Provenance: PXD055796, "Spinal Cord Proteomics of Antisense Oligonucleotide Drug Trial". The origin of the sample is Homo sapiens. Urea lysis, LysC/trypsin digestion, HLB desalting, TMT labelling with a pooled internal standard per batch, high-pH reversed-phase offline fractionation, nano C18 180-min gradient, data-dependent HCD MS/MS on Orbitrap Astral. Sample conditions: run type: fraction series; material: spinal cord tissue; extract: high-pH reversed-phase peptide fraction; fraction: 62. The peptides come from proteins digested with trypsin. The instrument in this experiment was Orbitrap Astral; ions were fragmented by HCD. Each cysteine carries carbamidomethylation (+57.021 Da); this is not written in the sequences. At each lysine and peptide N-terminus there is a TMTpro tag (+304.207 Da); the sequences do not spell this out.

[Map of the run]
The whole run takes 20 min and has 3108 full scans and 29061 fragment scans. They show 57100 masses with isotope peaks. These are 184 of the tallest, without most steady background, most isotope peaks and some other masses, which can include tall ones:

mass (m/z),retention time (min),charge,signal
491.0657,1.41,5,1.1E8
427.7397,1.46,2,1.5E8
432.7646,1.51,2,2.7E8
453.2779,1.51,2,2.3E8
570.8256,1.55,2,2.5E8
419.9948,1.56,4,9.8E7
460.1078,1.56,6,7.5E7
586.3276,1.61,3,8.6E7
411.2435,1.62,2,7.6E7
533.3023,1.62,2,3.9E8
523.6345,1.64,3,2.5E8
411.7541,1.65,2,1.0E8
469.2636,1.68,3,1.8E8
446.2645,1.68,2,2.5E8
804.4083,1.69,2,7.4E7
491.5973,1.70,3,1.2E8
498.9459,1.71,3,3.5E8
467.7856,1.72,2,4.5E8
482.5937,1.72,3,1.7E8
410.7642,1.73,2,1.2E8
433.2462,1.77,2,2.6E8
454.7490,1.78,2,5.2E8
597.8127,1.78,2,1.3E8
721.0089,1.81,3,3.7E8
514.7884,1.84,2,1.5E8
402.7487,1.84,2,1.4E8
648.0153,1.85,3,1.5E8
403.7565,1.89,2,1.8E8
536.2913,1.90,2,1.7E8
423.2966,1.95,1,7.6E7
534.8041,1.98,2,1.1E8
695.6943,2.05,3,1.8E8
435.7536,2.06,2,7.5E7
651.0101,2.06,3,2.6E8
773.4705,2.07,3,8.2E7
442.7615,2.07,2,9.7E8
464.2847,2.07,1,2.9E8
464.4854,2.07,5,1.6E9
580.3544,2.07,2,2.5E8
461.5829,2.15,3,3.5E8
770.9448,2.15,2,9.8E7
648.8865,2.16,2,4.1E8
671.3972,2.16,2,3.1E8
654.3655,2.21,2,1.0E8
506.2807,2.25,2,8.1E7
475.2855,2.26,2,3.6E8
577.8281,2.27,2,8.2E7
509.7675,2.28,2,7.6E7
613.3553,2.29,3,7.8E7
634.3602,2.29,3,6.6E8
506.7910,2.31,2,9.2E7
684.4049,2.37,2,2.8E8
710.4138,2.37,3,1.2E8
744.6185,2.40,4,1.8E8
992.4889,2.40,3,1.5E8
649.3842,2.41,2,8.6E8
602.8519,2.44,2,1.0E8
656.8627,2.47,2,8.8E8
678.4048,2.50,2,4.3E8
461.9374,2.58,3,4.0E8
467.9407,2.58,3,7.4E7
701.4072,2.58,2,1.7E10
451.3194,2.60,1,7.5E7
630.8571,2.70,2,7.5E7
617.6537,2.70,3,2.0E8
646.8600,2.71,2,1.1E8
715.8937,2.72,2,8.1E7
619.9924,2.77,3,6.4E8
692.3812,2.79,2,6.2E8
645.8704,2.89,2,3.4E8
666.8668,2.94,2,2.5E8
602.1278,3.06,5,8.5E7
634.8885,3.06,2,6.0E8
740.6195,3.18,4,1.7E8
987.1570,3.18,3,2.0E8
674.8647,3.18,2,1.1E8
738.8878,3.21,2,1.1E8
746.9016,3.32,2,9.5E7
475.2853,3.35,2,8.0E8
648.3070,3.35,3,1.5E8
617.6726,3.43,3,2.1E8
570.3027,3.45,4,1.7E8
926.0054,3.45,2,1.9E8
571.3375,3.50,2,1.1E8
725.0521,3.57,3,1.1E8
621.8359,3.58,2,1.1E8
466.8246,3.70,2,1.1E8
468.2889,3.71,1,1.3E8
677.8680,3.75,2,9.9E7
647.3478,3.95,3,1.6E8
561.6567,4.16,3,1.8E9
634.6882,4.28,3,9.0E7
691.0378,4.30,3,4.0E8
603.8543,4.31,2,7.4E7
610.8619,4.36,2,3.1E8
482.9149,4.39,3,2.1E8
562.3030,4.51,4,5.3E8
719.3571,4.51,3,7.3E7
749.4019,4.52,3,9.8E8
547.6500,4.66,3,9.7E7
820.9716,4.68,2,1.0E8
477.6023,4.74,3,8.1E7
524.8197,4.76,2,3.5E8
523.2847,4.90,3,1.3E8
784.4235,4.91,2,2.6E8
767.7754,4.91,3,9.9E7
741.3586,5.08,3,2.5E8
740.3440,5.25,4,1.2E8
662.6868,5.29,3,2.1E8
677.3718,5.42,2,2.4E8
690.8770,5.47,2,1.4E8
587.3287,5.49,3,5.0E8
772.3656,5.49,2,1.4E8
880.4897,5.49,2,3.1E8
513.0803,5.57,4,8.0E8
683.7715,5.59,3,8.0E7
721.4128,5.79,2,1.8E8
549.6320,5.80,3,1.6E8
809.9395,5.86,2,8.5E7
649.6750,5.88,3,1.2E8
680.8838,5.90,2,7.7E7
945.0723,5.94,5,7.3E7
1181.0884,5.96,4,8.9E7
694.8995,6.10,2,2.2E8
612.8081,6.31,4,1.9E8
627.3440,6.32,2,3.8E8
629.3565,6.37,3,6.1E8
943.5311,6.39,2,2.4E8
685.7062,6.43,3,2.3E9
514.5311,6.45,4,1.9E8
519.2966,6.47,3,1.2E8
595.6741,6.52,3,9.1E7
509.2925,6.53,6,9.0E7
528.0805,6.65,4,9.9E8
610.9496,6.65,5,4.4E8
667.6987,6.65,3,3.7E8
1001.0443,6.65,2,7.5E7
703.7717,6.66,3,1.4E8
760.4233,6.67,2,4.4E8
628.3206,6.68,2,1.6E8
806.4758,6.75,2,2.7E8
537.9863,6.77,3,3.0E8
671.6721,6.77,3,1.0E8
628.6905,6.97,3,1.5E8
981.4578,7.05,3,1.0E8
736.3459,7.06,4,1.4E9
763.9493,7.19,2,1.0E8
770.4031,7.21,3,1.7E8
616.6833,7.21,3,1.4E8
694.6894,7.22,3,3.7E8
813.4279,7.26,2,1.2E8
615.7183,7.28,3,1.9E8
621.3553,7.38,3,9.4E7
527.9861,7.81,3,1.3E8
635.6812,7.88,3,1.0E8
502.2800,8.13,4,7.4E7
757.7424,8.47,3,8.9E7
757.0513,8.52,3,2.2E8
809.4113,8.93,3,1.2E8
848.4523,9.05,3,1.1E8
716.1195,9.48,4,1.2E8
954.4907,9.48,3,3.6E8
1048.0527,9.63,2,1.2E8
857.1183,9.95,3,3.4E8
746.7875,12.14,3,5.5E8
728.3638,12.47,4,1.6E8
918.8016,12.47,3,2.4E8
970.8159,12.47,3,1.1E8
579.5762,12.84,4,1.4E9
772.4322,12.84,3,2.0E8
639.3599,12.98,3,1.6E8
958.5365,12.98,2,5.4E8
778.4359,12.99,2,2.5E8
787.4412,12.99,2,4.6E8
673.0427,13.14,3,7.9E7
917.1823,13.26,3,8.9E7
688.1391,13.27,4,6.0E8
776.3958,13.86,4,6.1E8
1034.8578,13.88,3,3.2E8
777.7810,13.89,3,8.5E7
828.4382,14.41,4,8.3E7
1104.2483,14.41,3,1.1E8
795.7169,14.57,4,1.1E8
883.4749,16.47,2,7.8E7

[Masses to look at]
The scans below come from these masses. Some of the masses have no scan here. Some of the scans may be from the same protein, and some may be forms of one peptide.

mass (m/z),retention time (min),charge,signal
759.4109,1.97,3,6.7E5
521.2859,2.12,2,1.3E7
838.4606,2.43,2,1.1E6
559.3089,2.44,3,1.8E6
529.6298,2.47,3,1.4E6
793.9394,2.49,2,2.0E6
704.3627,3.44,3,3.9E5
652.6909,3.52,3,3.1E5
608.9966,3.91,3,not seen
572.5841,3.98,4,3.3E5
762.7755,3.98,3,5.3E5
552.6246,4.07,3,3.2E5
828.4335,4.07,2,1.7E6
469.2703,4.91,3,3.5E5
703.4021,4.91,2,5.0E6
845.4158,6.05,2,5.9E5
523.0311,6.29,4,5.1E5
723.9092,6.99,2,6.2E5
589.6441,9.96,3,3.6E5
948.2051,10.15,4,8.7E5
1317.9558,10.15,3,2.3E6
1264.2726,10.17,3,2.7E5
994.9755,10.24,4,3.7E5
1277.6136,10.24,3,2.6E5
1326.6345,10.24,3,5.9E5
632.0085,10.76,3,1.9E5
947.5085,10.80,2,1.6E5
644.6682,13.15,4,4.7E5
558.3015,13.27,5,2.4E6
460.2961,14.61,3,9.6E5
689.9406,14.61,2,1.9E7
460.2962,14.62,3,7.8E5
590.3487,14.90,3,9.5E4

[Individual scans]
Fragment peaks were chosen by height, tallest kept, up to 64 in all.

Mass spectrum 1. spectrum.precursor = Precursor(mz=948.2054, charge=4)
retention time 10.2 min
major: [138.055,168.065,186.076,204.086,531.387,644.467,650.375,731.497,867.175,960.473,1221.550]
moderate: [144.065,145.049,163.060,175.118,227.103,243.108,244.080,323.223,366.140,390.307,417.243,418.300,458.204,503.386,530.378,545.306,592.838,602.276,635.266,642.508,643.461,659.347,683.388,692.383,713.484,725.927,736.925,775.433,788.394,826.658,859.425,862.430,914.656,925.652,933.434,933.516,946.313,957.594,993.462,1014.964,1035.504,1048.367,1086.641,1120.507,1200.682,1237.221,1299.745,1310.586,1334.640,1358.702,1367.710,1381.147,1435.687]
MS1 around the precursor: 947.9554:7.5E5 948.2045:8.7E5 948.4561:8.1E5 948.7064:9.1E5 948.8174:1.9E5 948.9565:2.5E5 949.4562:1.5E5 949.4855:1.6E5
What each peak is: nothing assigned
Sequence: unassigned

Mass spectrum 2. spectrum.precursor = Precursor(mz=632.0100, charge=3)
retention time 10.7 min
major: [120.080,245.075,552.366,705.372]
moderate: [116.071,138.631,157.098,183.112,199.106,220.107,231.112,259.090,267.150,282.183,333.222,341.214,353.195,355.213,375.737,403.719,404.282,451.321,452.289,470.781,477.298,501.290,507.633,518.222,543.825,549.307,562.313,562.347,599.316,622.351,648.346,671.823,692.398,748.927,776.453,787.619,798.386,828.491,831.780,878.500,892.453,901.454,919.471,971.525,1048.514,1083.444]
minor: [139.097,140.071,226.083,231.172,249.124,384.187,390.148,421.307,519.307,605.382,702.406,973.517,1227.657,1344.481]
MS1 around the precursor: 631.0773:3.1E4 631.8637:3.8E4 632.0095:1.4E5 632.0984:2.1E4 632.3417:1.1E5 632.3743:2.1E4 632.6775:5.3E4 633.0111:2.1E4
What each peak is:
  451.321 y1
  552.366 y2
  404.282 b1
  519.307 b2
  648.346 b3
  705.372 b4
  919.471 b6
  1048.514 b7
  341.214 y3-H2O²⁺
  828.491 y4-H2O
  501.290 b2-H2O
  901.454 b6-H2O
  157.098 int(GV)
  231.112 int(FT-H2O)
  245.075 int(DE)
  249.124 int(FT)
  120.080 imm F
Sequence: VDEGVDEFFTK (secure, 99%)
From: F-actin-uncapping protein LRRC16A (CARMIL1, Q5VZK9)

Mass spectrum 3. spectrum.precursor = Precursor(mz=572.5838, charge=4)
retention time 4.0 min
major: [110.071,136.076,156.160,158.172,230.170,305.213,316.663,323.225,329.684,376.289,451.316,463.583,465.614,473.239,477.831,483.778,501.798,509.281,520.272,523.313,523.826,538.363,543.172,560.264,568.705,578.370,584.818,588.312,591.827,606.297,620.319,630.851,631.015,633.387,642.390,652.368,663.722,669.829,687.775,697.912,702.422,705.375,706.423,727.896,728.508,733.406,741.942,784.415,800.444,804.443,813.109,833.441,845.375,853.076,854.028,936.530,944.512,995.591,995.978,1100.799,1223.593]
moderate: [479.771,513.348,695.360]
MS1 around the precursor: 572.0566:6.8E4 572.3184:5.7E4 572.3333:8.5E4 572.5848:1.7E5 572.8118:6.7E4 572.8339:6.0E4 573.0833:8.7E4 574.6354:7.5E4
What each peak is:
  451.316 y1
  477.831 y3²⁺
  513.348 y4²⁺
  642.390 y6²⁺
  706.423 y7²⁺
  741.942 y8²⁺
  620.319 b3
  733.406 b4
  804.443 b5
  633.387 y6-H2O²⁺
  697.912 y7-NH3²⁺
  305.213 intact tag
Sequence: EADLAAQEEAAKK picked at isotope +1 (secure, 99%)
From: Large ribosomal subunit protein uL11m (MRPL11, Q9Y3B7)

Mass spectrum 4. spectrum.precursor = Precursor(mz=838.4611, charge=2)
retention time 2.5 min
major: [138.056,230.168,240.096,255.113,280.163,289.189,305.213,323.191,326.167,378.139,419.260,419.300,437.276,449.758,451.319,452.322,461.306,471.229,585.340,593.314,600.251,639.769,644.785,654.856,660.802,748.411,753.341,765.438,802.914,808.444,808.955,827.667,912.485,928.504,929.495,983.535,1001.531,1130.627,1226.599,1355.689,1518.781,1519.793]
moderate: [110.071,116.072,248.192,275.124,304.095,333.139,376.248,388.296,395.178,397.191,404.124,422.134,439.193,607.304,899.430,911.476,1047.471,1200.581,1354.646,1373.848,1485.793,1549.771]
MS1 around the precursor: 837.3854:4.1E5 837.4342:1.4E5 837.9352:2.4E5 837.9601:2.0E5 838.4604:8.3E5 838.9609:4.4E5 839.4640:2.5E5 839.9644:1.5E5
What each peak is:
  451.319 y1
  765.438 y4
  928.504 y5
  419.260 b2
  748.411 b5
  911.476 b6
  305.213 intact tag
Sequence: GGTVEYANEK (probable, 90%)
From: Piezo-type mechanosensitive ion channel component 1 (PIEZO1, Q92508)

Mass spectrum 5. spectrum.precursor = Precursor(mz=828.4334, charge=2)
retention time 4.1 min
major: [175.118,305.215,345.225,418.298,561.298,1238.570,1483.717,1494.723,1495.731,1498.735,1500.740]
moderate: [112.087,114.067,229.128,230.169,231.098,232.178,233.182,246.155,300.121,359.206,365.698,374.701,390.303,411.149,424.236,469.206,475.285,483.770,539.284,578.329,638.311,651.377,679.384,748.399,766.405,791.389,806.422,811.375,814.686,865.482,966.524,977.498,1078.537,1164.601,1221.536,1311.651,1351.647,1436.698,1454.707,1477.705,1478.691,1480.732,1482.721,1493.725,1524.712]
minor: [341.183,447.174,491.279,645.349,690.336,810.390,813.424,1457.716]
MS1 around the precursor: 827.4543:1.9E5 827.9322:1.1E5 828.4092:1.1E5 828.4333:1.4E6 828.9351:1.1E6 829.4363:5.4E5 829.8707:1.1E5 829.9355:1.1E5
What each peak is:
  175.118 y1
  246.155 y2
  345.225 y3
  561.298 y5
  690.336 y6
  791.389 y7
  977.498 y9
  1078.537 y10
  1238.570 y11
  418.298 b1
  578.329 b2
  679.384 b3
  766.405 b4
  865.482 b5
  966.524 b6
  1311.651 b9
  229.128 y2-NH3
  1221.536 y11-NH3
  748.399 b4-H2O
  1164.601 b8-H2O
  390.303 a1
  651.377 a3
  447.174 int(TESE)
  112.087 imm R-NH3
  305.215 intact tag
Sequence: LCTSVTESEVAR (secure, 99%)
From: Mitochondrial-processing peptidase subunit beta (PMPCB, O75439)

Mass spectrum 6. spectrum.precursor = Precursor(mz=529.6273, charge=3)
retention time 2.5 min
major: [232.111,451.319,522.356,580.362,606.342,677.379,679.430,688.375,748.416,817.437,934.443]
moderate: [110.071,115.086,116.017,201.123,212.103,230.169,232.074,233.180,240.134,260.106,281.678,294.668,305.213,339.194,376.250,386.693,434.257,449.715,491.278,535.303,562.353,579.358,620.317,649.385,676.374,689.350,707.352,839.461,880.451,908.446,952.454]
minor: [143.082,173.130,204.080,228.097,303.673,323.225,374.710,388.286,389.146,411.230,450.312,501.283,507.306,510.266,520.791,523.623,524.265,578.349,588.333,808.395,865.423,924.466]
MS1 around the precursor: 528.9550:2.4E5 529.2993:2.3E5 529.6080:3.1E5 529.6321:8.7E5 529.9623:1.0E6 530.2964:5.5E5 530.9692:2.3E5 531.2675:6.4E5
What each peak is:
  451.319 y1
  580.362 y2
  679.430 y3
  839.461 y4
  434.257 b1
  535.303 b2
  606.342 b3
  677.379 b4
  748.416 b5
  908.446 b6
  562.353 y2-H2O
  281.678 y2-H2O²⁺
  411.230 y4-H2O²⁺
  588.333 b3-H2O
  507.306 a2
  578.349 a3
  649.385 a4
  880.451 a6
  523.623 p-H2O³⁺
  115.086 int(AA-CO)
  143.082 int(AA)
  204.080 int(AC-CO)
  232.074 int(AC)
  232.111 int(CV-CO)
  260.106 int(CV)
  389.146 int(CVE)
  305.213 intact tag
Sequence: ETAAACVEK (secure, 99%)
From: Translin (TSN, Q15631)

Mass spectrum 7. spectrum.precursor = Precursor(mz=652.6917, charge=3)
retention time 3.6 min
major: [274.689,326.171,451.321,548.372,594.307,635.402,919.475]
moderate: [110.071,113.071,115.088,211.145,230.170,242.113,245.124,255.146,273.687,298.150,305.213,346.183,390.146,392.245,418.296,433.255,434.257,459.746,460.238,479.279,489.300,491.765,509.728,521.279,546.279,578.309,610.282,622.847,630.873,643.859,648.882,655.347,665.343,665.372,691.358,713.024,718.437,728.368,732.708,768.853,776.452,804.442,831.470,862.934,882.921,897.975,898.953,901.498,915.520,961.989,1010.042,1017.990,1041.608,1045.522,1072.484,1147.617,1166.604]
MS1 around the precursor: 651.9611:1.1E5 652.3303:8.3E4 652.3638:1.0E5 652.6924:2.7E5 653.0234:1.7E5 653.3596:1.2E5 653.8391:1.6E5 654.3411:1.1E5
What each peak is:
  451.321 y1
  548.372 y2
  274.689 y2²⁺
  635.402 y3
  392.245 b1
  479.279 b2
  594.307 b3
  691.358 b4
  804.442 b5
  919.475 b6
  1045.522 b8-H2O
  776.452 a5
  211.145 int(PL)
  326.171 int(DPL)
  305.213 intact tag
Sequence: SSDPLDSGTRSPK picked at isotope +1 (probable, 90%)
From: Synaptojanin-2 (SYNJ2, O15056)

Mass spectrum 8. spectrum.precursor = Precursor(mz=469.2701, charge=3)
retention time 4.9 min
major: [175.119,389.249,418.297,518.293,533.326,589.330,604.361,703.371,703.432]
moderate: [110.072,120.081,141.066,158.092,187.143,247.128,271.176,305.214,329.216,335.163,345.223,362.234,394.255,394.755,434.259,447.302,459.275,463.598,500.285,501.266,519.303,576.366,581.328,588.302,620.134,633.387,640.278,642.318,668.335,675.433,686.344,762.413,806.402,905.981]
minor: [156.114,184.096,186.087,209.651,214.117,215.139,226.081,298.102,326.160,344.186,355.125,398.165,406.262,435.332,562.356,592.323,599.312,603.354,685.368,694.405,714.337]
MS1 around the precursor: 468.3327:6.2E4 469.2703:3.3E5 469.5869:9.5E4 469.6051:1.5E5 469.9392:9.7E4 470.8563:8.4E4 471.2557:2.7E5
What each peak is:
  175.119 y1
  389.249 y3
  518.293 y4
  589.330 y5
  703.371 y6
  418.297 b1
  533.326 b2
  604.361 b3
  703.432 b4
  158.092 y1-NH3
  271.176 y2-NH3
  500.285 y4-H2O
  501.266 y4-NH3
  685.368 y6-H2O
  686.344 y6-NH3
  576.366 a3
  675.433 a4
  463.598 p-NH3³⁺
  186.087 int(NA)
  187.143 int(TI-CO)
  214.117 int(VN)
  215.139 int(TI)
  305.214 intact tag
Sequence: IDAVNAETIR (secure, 99%)
From: Mitochondrial-processing peptidase subunit beta (PMPCB, O75439)

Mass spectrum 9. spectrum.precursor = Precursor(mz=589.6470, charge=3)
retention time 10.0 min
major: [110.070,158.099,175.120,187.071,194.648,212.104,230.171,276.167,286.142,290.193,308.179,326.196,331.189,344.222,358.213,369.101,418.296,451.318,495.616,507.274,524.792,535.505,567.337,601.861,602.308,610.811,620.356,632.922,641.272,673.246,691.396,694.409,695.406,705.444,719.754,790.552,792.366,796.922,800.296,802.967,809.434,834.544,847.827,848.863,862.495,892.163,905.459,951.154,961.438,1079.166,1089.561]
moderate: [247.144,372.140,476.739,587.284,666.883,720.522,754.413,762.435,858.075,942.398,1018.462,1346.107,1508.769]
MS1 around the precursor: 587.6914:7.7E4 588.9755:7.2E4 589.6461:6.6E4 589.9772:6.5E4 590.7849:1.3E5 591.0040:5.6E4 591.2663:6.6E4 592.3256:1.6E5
What each peak is:
  175.120 y1
  276.167 y2
  792.366 y6
  905.459 y7
  507.274 b2
  620.356 b3
  862.495 b5
Sequence: SDLLELDCQLTR (secure, 99%)
From: Lysophospholipase D GDPD3 (GDPD3, Q7L5L3)

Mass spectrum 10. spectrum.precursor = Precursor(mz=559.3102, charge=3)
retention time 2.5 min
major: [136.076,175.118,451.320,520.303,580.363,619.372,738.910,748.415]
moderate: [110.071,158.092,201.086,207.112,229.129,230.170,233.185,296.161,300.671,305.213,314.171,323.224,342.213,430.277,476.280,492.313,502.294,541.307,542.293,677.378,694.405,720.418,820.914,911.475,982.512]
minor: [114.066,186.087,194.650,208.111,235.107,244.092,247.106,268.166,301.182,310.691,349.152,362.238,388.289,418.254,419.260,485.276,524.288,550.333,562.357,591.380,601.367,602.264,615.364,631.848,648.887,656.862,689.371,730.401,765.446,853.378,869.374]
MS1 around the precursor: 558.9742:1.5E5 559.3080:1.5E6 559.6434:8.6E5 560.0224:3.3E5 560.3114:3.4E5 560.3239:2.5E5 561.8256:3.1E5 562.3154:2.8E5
The same neutral mass as scan 4, in a different charge state and at about the same time. Recurring here: scan 4's b2, b5, b6, y1 and y4.
What each peak is:
  451.320 y1
  580.363 y2
  694.405 y3
  765.446 y4
  362.238 b1
  419.260 b2
  520.303 b3
  619.372 b4
  748.415 b5
  911.475 b6
  982.512 b7
  562.357 y2-H2O
  677.378 y3-NH3
  502.294 b3-H2O
  601.367 b4-H2O
  730.401 b5-H2O
  492.313 a3
  591.380 a4
  720.418 a5
  158.092 int(AN-CO)
  186.087 int(AN)
  207.112 int(YA-CO)
  235.107 int(YA)
  244.092 int(NE)
  349.152 int(YAN)
  136.076 imm Y
  305.213 intact tag
Sequence: GGTVEYANEK (secure, 99%)
From: Piezo-type mechanosensitive ion channel component 1 (PIEZO1, Q92508)

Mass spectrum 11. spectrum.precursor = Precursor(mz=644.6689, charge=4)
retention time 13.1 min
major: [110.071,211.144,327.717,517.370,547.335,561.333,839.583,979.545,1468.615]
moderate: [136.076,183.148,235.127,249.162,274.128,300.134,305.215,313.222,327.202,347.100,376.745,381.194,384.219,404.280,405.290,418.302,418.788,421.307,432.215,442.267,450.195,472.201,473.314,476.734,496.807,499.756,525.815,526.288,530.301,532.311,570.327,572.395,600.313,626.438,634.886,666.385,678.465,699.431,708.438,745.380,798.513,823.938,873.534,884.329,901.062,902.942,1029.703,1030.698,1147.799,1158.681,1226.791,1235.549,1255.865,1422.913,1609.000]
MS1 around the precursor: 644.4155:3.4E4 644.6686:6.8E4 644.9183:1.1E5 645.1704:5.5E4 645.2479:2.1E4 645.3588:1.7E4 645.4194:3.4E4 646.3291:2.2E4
What each peak is:
  1030.698 y3
  572.395 y4²⁺
  678.465 y6²⁺
  404.280 b1
  517.370 b2
  327.717 b3²⁺
  525.815 b7²⁺
  561.333 b8²⁺
  626.438 a3
  327.202 int(GAVV)
  473.314 int(VIIF)
  110.071 imm H
  305.215 intact tag
Sequence: VLHPLEGAVVIIFKK (secure, 99%)
From: CD166 antigen (ALCAM, Q13740)

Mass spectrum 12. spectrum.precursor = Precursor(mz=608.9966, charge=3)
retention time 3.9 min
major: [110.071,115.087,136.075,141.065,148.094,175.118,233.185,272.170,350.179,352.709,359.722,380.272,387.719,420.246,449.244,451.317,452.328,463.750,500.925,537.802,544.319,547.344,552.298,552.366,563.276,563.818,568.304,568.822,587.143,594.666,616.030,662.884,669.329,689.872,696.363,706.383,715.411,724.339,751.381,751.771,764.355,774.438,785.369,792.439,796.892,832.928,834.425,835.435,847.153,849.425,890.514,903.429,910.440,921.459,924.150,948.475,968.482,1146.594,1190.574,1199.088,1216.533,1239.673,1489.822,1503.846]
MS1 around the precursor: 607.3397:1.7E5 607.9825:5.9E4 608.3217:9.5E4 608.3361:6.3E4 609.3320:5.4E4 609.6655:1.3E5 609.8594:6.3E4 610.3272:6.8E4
What each peak is:
  175.118 y1
  272.170 y2
  849.425 y6
  696.363 y12²⁺
  547.344 b2
  792.439 b5
  669.329 y5-NH3
  903.429 y7-NH3
  1190.574 y10-NH3
  136.075 imm Y
Sequence: ELASSLAYEERPR (secure, 99%)
From: Leucine zipper putative tumor suppressor 1 (LZTS1, Q9Y250)

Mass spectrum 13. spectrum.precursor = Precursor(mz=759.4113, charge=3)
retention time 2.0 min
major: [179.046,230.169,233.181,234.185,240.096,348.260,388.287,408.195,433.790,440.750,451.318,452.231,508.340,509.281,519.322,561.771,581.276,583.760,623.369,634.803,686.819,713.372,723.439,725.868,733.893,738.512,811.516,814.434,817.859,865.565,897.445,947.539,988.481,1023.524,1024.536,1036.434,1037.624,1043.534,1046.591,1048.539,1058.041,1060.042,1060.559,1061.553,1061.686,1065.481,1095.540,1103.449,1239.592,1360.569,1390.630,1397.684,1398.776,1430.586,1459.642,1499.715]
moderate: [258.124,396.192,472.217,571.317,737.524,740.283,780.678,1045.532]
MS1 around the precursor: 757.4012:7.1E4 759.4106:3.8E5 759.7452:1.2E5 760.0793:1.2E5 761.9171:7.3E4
What each peak is:
  451.318 y1
  508.340 y2
  623.369 y3
  1095.540 y7
  1239.592 y9
  737.524 b1
  865.565 b3
  1037.624 b5
  519.322 b5²⁺
  713.372 b9²⁺
Sequence: KGAGDGSDEEVDGK (secure, 99%)
From: Myosin-9 (MYH9, P35579)

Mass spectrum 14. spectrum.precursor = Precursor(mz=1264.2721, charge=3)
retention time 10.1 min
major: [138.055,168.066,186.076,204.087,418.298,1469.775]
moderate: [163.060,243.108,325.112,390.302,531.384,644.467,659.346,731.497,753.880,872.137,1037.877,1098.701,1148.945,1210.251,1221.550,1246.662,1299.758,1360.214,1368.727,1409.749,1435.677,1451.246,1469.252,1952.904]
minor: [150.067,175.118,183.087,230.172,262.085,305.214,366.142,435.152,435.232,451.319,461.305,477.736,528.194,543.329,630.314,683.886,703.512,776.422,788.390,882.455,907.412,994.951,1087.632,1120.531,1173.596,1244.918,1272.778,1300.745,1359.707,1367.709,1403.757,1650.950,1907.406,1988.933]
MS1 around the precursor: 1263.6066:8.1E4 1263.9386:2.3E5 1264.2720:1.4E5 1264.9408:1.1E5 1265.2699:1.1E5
What each peak is:
  175.118 y1
  659.346 y5
  788.390 y6
  1221.550 y10
  1435.677 y12
  418.298 b1
  531.384 b2
  644.467 b3
  731.497 b4
  1299.758 b9
  390.302 a1
  138.055 ox HexNAc fragment
  168.066 ox HexNAc-2H2O
  186.076 ox HexNAc-H2O
  204.087 ox HexNAc
  366.142 ox HexHexNAc
  528.194 ox Hex2HexNAc
  1367.709 Y0²⁺
  1469.252 Y1²⁺
  243.108 int(NQ)
  262.085 int(TC)
  305.214 intact tag
Sequence: IIISPEEN[Glycan:HexNAc2Hex4]VTLTCTAENQLER picked at isotope +2 (probable, 90%)
From: CD166 antigen (ALCAM, Q13740)

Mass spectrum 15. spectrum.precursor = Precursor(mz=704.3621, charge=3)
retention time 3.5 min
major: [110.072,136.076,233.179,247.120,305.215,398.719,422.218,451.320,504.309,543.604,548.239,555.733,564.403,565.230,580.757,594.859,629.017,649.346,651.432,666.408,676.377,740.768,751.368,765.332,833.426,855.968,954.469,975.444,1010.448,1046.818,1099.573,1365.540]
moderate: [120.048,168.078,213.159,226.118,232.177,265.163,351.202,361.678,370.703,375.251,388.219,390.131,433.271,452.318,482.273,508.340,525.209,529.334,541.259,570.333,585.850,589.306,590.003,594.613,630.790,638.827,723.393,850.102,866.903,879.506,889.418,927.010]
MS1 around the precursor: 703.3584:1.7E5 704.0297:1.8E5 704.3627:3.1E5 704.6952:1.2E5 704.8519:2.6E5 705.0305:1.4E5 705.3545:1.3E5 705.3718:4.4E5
What each peak is:
  451.320 y1
  564.403 y2
  651.432 y3
  433.271 b1
  504.309 b2
  751.368 b4
  1010.448 b7
  136.076 imm Y
  305.215 intact tag
Sequence: QASCSGDEYRSLK picked at isotope +2 (probable, 90%)
From: Phosphoacetylglucosamine mutase (PGM3, O95394)

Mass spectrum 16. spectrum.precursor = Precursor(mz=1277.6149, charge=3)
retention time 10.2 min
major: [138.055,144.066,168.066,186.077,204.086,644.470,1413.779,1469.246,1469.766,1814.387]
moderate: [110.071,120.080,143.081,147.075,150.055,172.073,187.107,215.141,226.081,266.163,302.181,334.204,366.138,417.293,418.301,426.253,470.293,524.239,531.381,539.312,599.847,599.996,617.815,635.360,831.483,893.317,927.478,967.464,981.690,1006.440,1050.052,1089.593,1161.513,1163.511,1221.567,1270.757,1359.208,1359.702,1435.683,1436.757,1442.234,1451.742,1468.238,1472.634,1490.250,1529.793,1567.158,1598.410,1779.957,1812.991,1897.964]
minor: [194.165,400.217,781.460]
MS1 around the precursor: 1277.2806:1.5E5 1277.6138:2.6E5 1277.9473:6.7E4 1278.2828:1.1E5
What each peak is: nothing assigned
Sequence: no peptide assigned

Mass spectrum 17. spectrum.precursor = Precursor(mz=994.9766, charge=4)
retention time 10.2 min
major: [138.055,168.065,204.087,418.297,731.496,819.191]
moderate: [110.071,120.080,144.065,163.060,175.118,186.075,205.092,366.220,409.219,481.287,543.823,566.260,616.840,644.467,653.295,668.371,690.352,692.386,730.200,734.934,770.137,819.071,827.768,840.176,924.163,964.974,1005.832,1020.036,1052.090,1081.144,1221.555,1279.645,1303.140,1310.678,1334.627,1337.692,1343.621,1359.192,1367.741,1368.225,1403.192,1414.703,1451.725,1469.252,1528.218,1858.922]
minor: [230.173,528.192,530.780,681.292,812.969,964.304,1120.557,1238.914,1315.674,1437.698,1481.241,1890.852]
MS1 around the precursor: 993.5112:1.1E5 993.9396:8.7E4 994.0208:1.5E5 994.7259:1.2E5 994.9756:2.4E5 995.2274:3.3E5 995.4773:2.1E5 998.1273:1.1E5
What each peak is: nothing assigned
Sequence: no peptide assigned

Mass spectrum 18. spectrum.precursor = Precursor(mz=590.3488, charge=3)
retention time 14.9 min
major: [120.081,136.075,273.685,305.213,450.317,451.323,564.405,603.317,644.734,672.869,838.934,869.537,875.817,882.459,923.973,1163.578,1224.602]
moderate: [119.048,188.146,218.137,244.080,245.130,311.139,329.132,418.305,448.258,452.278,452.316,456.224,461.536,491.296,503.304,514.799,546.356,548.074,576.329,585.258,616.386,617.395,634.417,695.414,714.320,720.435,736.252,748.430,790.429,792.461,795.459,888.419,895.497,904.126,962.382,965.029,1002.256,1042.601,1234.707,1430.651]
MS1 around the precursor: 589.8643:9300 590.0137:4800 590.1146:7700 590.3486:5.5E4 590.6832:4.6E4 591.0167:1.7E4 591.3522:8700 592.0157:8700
What each peak is:
  451.323 y1
  564.405 y2
  418.305 b1
  546.356 b2
  617.395 b3
  748.430 b4
  895.497 b5
  120.081 imm F
  136.075 imm Y
  305.213 intact tag
Sequence: LQAMFFYLK (secure, 99%)
From: Glycogen debranching enzyme (AGL, P35573)

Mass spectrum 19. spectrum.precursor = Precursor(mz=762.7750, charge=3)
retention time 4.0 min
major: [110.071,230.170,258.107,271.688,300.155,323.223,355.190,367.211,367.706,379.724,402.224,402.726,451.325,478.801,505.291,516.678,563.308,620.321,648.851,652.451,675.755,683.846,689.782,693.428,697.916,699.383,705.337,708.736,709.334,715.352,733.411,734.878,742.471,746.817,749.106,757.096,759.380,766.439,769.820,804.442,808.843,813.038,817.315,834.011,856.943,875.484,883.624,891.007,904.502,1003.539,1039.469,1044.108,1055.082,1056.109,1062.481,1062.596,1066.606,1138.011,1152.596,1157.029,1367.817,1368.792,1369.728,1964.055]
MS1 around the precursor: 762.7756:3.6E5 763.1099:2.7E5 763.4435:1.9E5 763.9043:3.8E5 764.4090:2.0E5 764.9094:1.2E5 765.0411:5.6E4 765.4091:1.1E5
What each peak is:
  451.325 y1
  883.624 y2
  834.011 y10²⁺
  505.291 b2
  620.321 b3
  733.411 b4
  804.442 b5
  875.484 b6
  1003.539 b7
  697.916 y7-NH3²⁺
  757.096 p-NH3³⁺
  300.155 int(ADL)
Sequence: EADLAAQEEAAKK (secure, 99%)
From: Large ribosomal subunit protein uL11m (MRPL11, Q9Y3B7)

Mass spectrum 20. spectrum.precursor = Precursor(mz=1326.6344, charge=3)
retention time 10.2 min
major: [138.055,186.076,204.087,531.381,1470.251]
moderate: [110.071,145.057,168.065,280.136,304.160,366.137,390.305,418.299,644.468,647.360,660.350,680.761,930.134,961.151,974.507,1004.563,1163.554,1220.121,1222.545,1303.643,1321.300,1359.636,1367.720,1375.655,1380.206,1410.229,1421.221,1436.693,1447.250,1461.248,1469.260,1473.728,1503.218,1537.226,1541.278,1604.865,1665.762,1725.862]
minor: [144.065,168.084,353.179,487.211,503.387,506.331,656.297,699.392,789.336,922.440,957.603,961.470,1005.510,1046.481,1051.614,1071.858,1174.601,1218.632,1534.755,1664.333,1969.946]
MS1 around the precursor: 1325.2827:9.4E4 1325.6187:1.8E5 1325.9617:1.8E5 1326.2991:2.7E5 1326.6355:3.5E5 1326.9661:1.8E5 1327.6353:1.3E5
What each peak is:
  304.160 y2
  1534.755 y13
  418.299 b1
  531.381 b2
  644.468 b3
  957.603 b6
  390.305 a1
  503.387 a2
  138.055 ox HexNAc fragment
  144.065 ox HexNAc fragment
  168.065 ox HexNAc-2H2O
  186.076 ox HexNAc-H2O
  204.087 ox HexNAc
  366.137 ox HexHexNAc
  1367.720 Y0²⁺
  1469.260 Y1²⁺
Sequence: IIISPEENVTLTCTAENQLER carrying about 1241 Da of N-glycan of unsettled composition, taking the precursor as the M+2 isotope peak (probable, 90%)
From: CD166 antigen (ALCAM, Q13740)

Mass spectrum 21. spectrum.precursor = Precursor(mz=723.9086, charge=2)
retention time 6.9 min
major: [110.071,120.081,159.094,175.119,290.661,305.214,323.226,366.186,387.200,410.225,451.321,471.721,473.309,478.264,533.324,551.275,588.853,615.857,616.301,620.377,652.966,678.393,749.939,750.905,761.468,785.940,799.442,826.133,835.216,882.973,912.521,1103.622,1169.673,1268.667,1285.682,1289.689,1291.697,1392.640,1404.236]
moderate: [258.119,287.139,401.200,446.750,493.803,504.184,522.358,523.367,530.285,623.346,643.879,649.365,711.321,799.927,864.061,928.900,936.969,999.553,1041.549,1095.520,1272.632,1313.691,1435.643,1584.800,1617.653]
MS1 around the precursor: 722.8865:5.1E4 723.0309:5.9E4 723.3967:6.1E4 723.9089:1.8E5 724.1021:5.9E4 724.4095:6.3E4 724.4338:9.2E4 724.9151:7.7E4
What each peak is:
  175.119 y1
  387.200 y3
  799.442 y7
  912.521 y8
  1041.549 y9
  761.468 b4
  305.214 intact tag
Sequence: TEILGIEPDR (favoured, 80%)
From: Translin (TSN, Q15631), if the peptide is right

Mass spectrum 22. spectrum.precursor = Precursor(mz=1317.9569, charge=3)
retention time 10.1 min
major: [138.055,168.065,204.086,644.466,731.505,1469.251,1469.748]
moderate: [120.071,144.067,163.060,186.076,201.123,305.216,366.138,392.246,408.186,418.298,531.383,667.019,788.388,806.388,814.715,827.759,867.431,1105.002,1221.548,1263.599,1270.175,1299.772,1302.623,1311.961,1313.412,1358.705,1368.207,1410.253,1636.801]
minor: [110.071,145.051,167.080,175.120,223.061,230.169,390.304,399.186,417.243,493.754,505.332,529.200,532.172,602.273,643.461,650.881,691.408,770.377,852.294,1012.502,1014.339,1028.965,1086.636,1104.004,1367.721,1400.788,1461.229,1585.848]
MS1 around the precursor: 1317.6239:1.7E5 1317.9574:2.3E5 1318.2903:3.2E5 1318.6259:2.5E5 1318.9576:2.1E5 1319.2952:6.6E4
What each peak is:
  175.120 y1
  417.243 y3
  788.388 y6
  1221.548 y10
  418.298 b1
  531.383 b2
  644.466 b3
  731.505 b4
  1086.636 b7
  1299.772 b9
  1400.788 b10
  770.377 y6-H2O
  602.273 y10-H2O²⁺
  390.304 a1
  138.055 ox HexNAc fragment
  144.067 ox HexNAc fragment
  168.065 ox HexNAc-2H2O
  186.076 ox HexNAc-H2O
  204.086 ox HexNAc
  366.138 ox HexHexNAc
  1367.721 Y0²⁺
  1469.251 Y1²⁺
  201.123 int(IS)
  305.216 intact tag
  1469.748 Y1²⁺ iso1
Sequence: IIISPEEN[Glycan:HexNAc2Hex5]VTLTCTAENQLER picked at isotope +1 (probable, 90%)
From: CD166 antigen (ALCAM, Q13740)

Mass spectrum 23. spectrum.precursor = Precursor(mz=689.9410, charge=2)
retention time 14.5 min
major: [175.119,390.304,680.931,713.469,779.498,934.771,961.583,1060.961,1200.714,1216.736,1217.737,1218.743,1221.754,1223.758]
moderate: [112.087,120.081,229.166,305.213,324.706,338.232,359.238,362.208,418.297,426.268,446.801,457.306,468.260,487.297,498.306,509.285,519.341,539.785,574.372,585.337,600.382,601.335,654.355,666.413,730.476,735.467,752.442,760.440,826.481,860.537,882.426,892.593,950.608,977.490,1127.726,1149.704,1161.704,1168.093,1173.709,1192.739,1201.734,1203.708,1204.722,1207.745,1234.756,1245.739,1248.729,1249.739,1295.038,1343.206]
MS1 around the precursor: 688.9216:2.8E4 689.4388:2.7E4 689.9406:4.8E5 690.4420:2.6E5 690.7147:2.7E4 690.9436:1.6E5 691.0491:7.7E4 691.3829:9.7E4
What each peak is:
  175.119 y1
  359.238 y3
  487.297 y4
  600.382 y5
  713.469 y6
  860.537 y7
  961.583 y8
  418.297 b1
  519.341 b2
  666.413 b3
  779.498 b4
  892.593 b5
  390.304 a1
  680.931 p-H2O²⁺
  362.208 int(TFL)
  426.268 int(LLQA)
  112.087 imm R-NH3
  120.081 imm F
  305.213 intact tag
Sequence: ITFLLQAIR (secure, 99%)
From: Importin-5 (IPO5, O00410)

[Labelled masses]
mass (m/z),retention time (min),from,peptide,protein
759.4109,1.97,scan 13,KGAGDGSDEEVDGK,MYH9
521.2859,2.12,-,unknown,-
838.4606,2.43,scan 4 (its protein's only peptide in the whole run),GGTVEYANEK,PIEZO1 (rests on one peptide)
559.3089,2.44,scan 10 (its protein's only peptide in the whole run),GGTVEYANEK,PIEZO1 (rests on one peptide)
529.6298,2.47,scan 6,ETAAACVEK,TSN
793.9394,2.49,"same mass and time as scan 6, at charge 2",ETAAACVEK,TSN
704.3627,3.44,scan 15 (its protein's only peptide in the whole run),QASCSGDEYRSLK picked at isotope +2,PGM3 (rests on one peptide)
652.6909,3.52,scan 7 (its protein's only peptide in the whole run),SSDPLDSGTRSPK picked at isotope +1,SYNJ2 (rests on one peptide)
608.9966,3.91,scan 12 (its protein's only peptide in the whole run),ELASSLAYEERPR,LZTS1 (rests on one peptide)
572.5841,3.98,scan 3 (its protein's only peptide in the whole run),EADLAAQEEAAKK picked at isotope +1,MRPL11 (rests on one peptide)
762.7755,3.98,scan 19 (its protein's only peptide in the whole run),EADLAAQEEAAKK,MRPL11 (rests on one peptide)
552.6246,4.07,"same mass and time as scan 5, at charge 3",LCTSVTESEVAR,PMPCB
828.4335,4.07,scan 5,LCTSVTESEVAR,PMPCB
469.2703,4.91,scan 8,IDAVNAETIR,PMPCB
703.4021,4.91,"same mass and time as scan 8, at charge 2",IDAVNAETIR,PMPCB
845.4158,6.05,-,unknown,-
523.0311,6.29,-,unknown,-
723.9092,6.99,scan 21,TEILGIEPDR (uncertain),"TSN, if the peptide is right"
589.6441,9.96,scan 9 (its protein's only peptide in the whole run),SDLLELDCQLTR,GDPD3 (rests on one peptide)
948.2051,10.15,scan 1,unknown,-
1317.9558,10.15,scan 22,IIISPEEN[Glycan:HexNAc2Hex5]VTLTCTAENQLER picked at isotope +1,ALCAM
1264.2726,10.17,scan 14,IIISPEEN[Glycan:HexNAc2Hex4]VTLTCTAENQLER picked at isotope +2,ALCAM
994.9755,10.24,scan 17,unknown,-
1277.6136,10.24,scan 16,unknown,-
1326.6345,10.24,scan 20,"IIISPEENVTLTCTAENQLER carrying about 1241 Da of N-glycan of unsettled composition, taking the precursor as the M+2 isotope peak",ALCAM
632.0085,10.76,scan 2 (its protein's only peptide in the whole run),VDEGVDEFFTK,CARMIL1 (rests on one peptide)
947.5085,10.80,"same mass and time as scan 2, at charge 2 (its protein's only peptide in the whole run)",VDEGVDEFFTK,CARMIL1 (rests on one peptide)
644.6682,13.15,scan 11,VLHPLEGAVVIIFKK,ALCAM
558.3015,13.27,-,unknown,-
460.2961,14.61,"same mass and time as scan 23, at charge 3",ITFLLQAIR,IPO5
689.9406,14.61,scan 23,ITFLLQAIR,IPO5
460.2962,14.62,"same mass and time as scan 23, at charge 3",ITFLLQAIR,IPO5
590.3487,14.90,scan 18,LQAMFFYLK,AGL

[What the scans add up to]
- Scans 5 and 8: 2 peptides of Mitochondrial-processing peptidase subunit beta (PMPCB, O75439). These scans cover residues 388-399 and 442-451 of its 489 residues.
- Scans 11, 14, 20 and 22: 2 peptides of CD166 antigen (ALCAM, Q13740). These scans cover residues 176-190 and 473-493 of its 583 residues.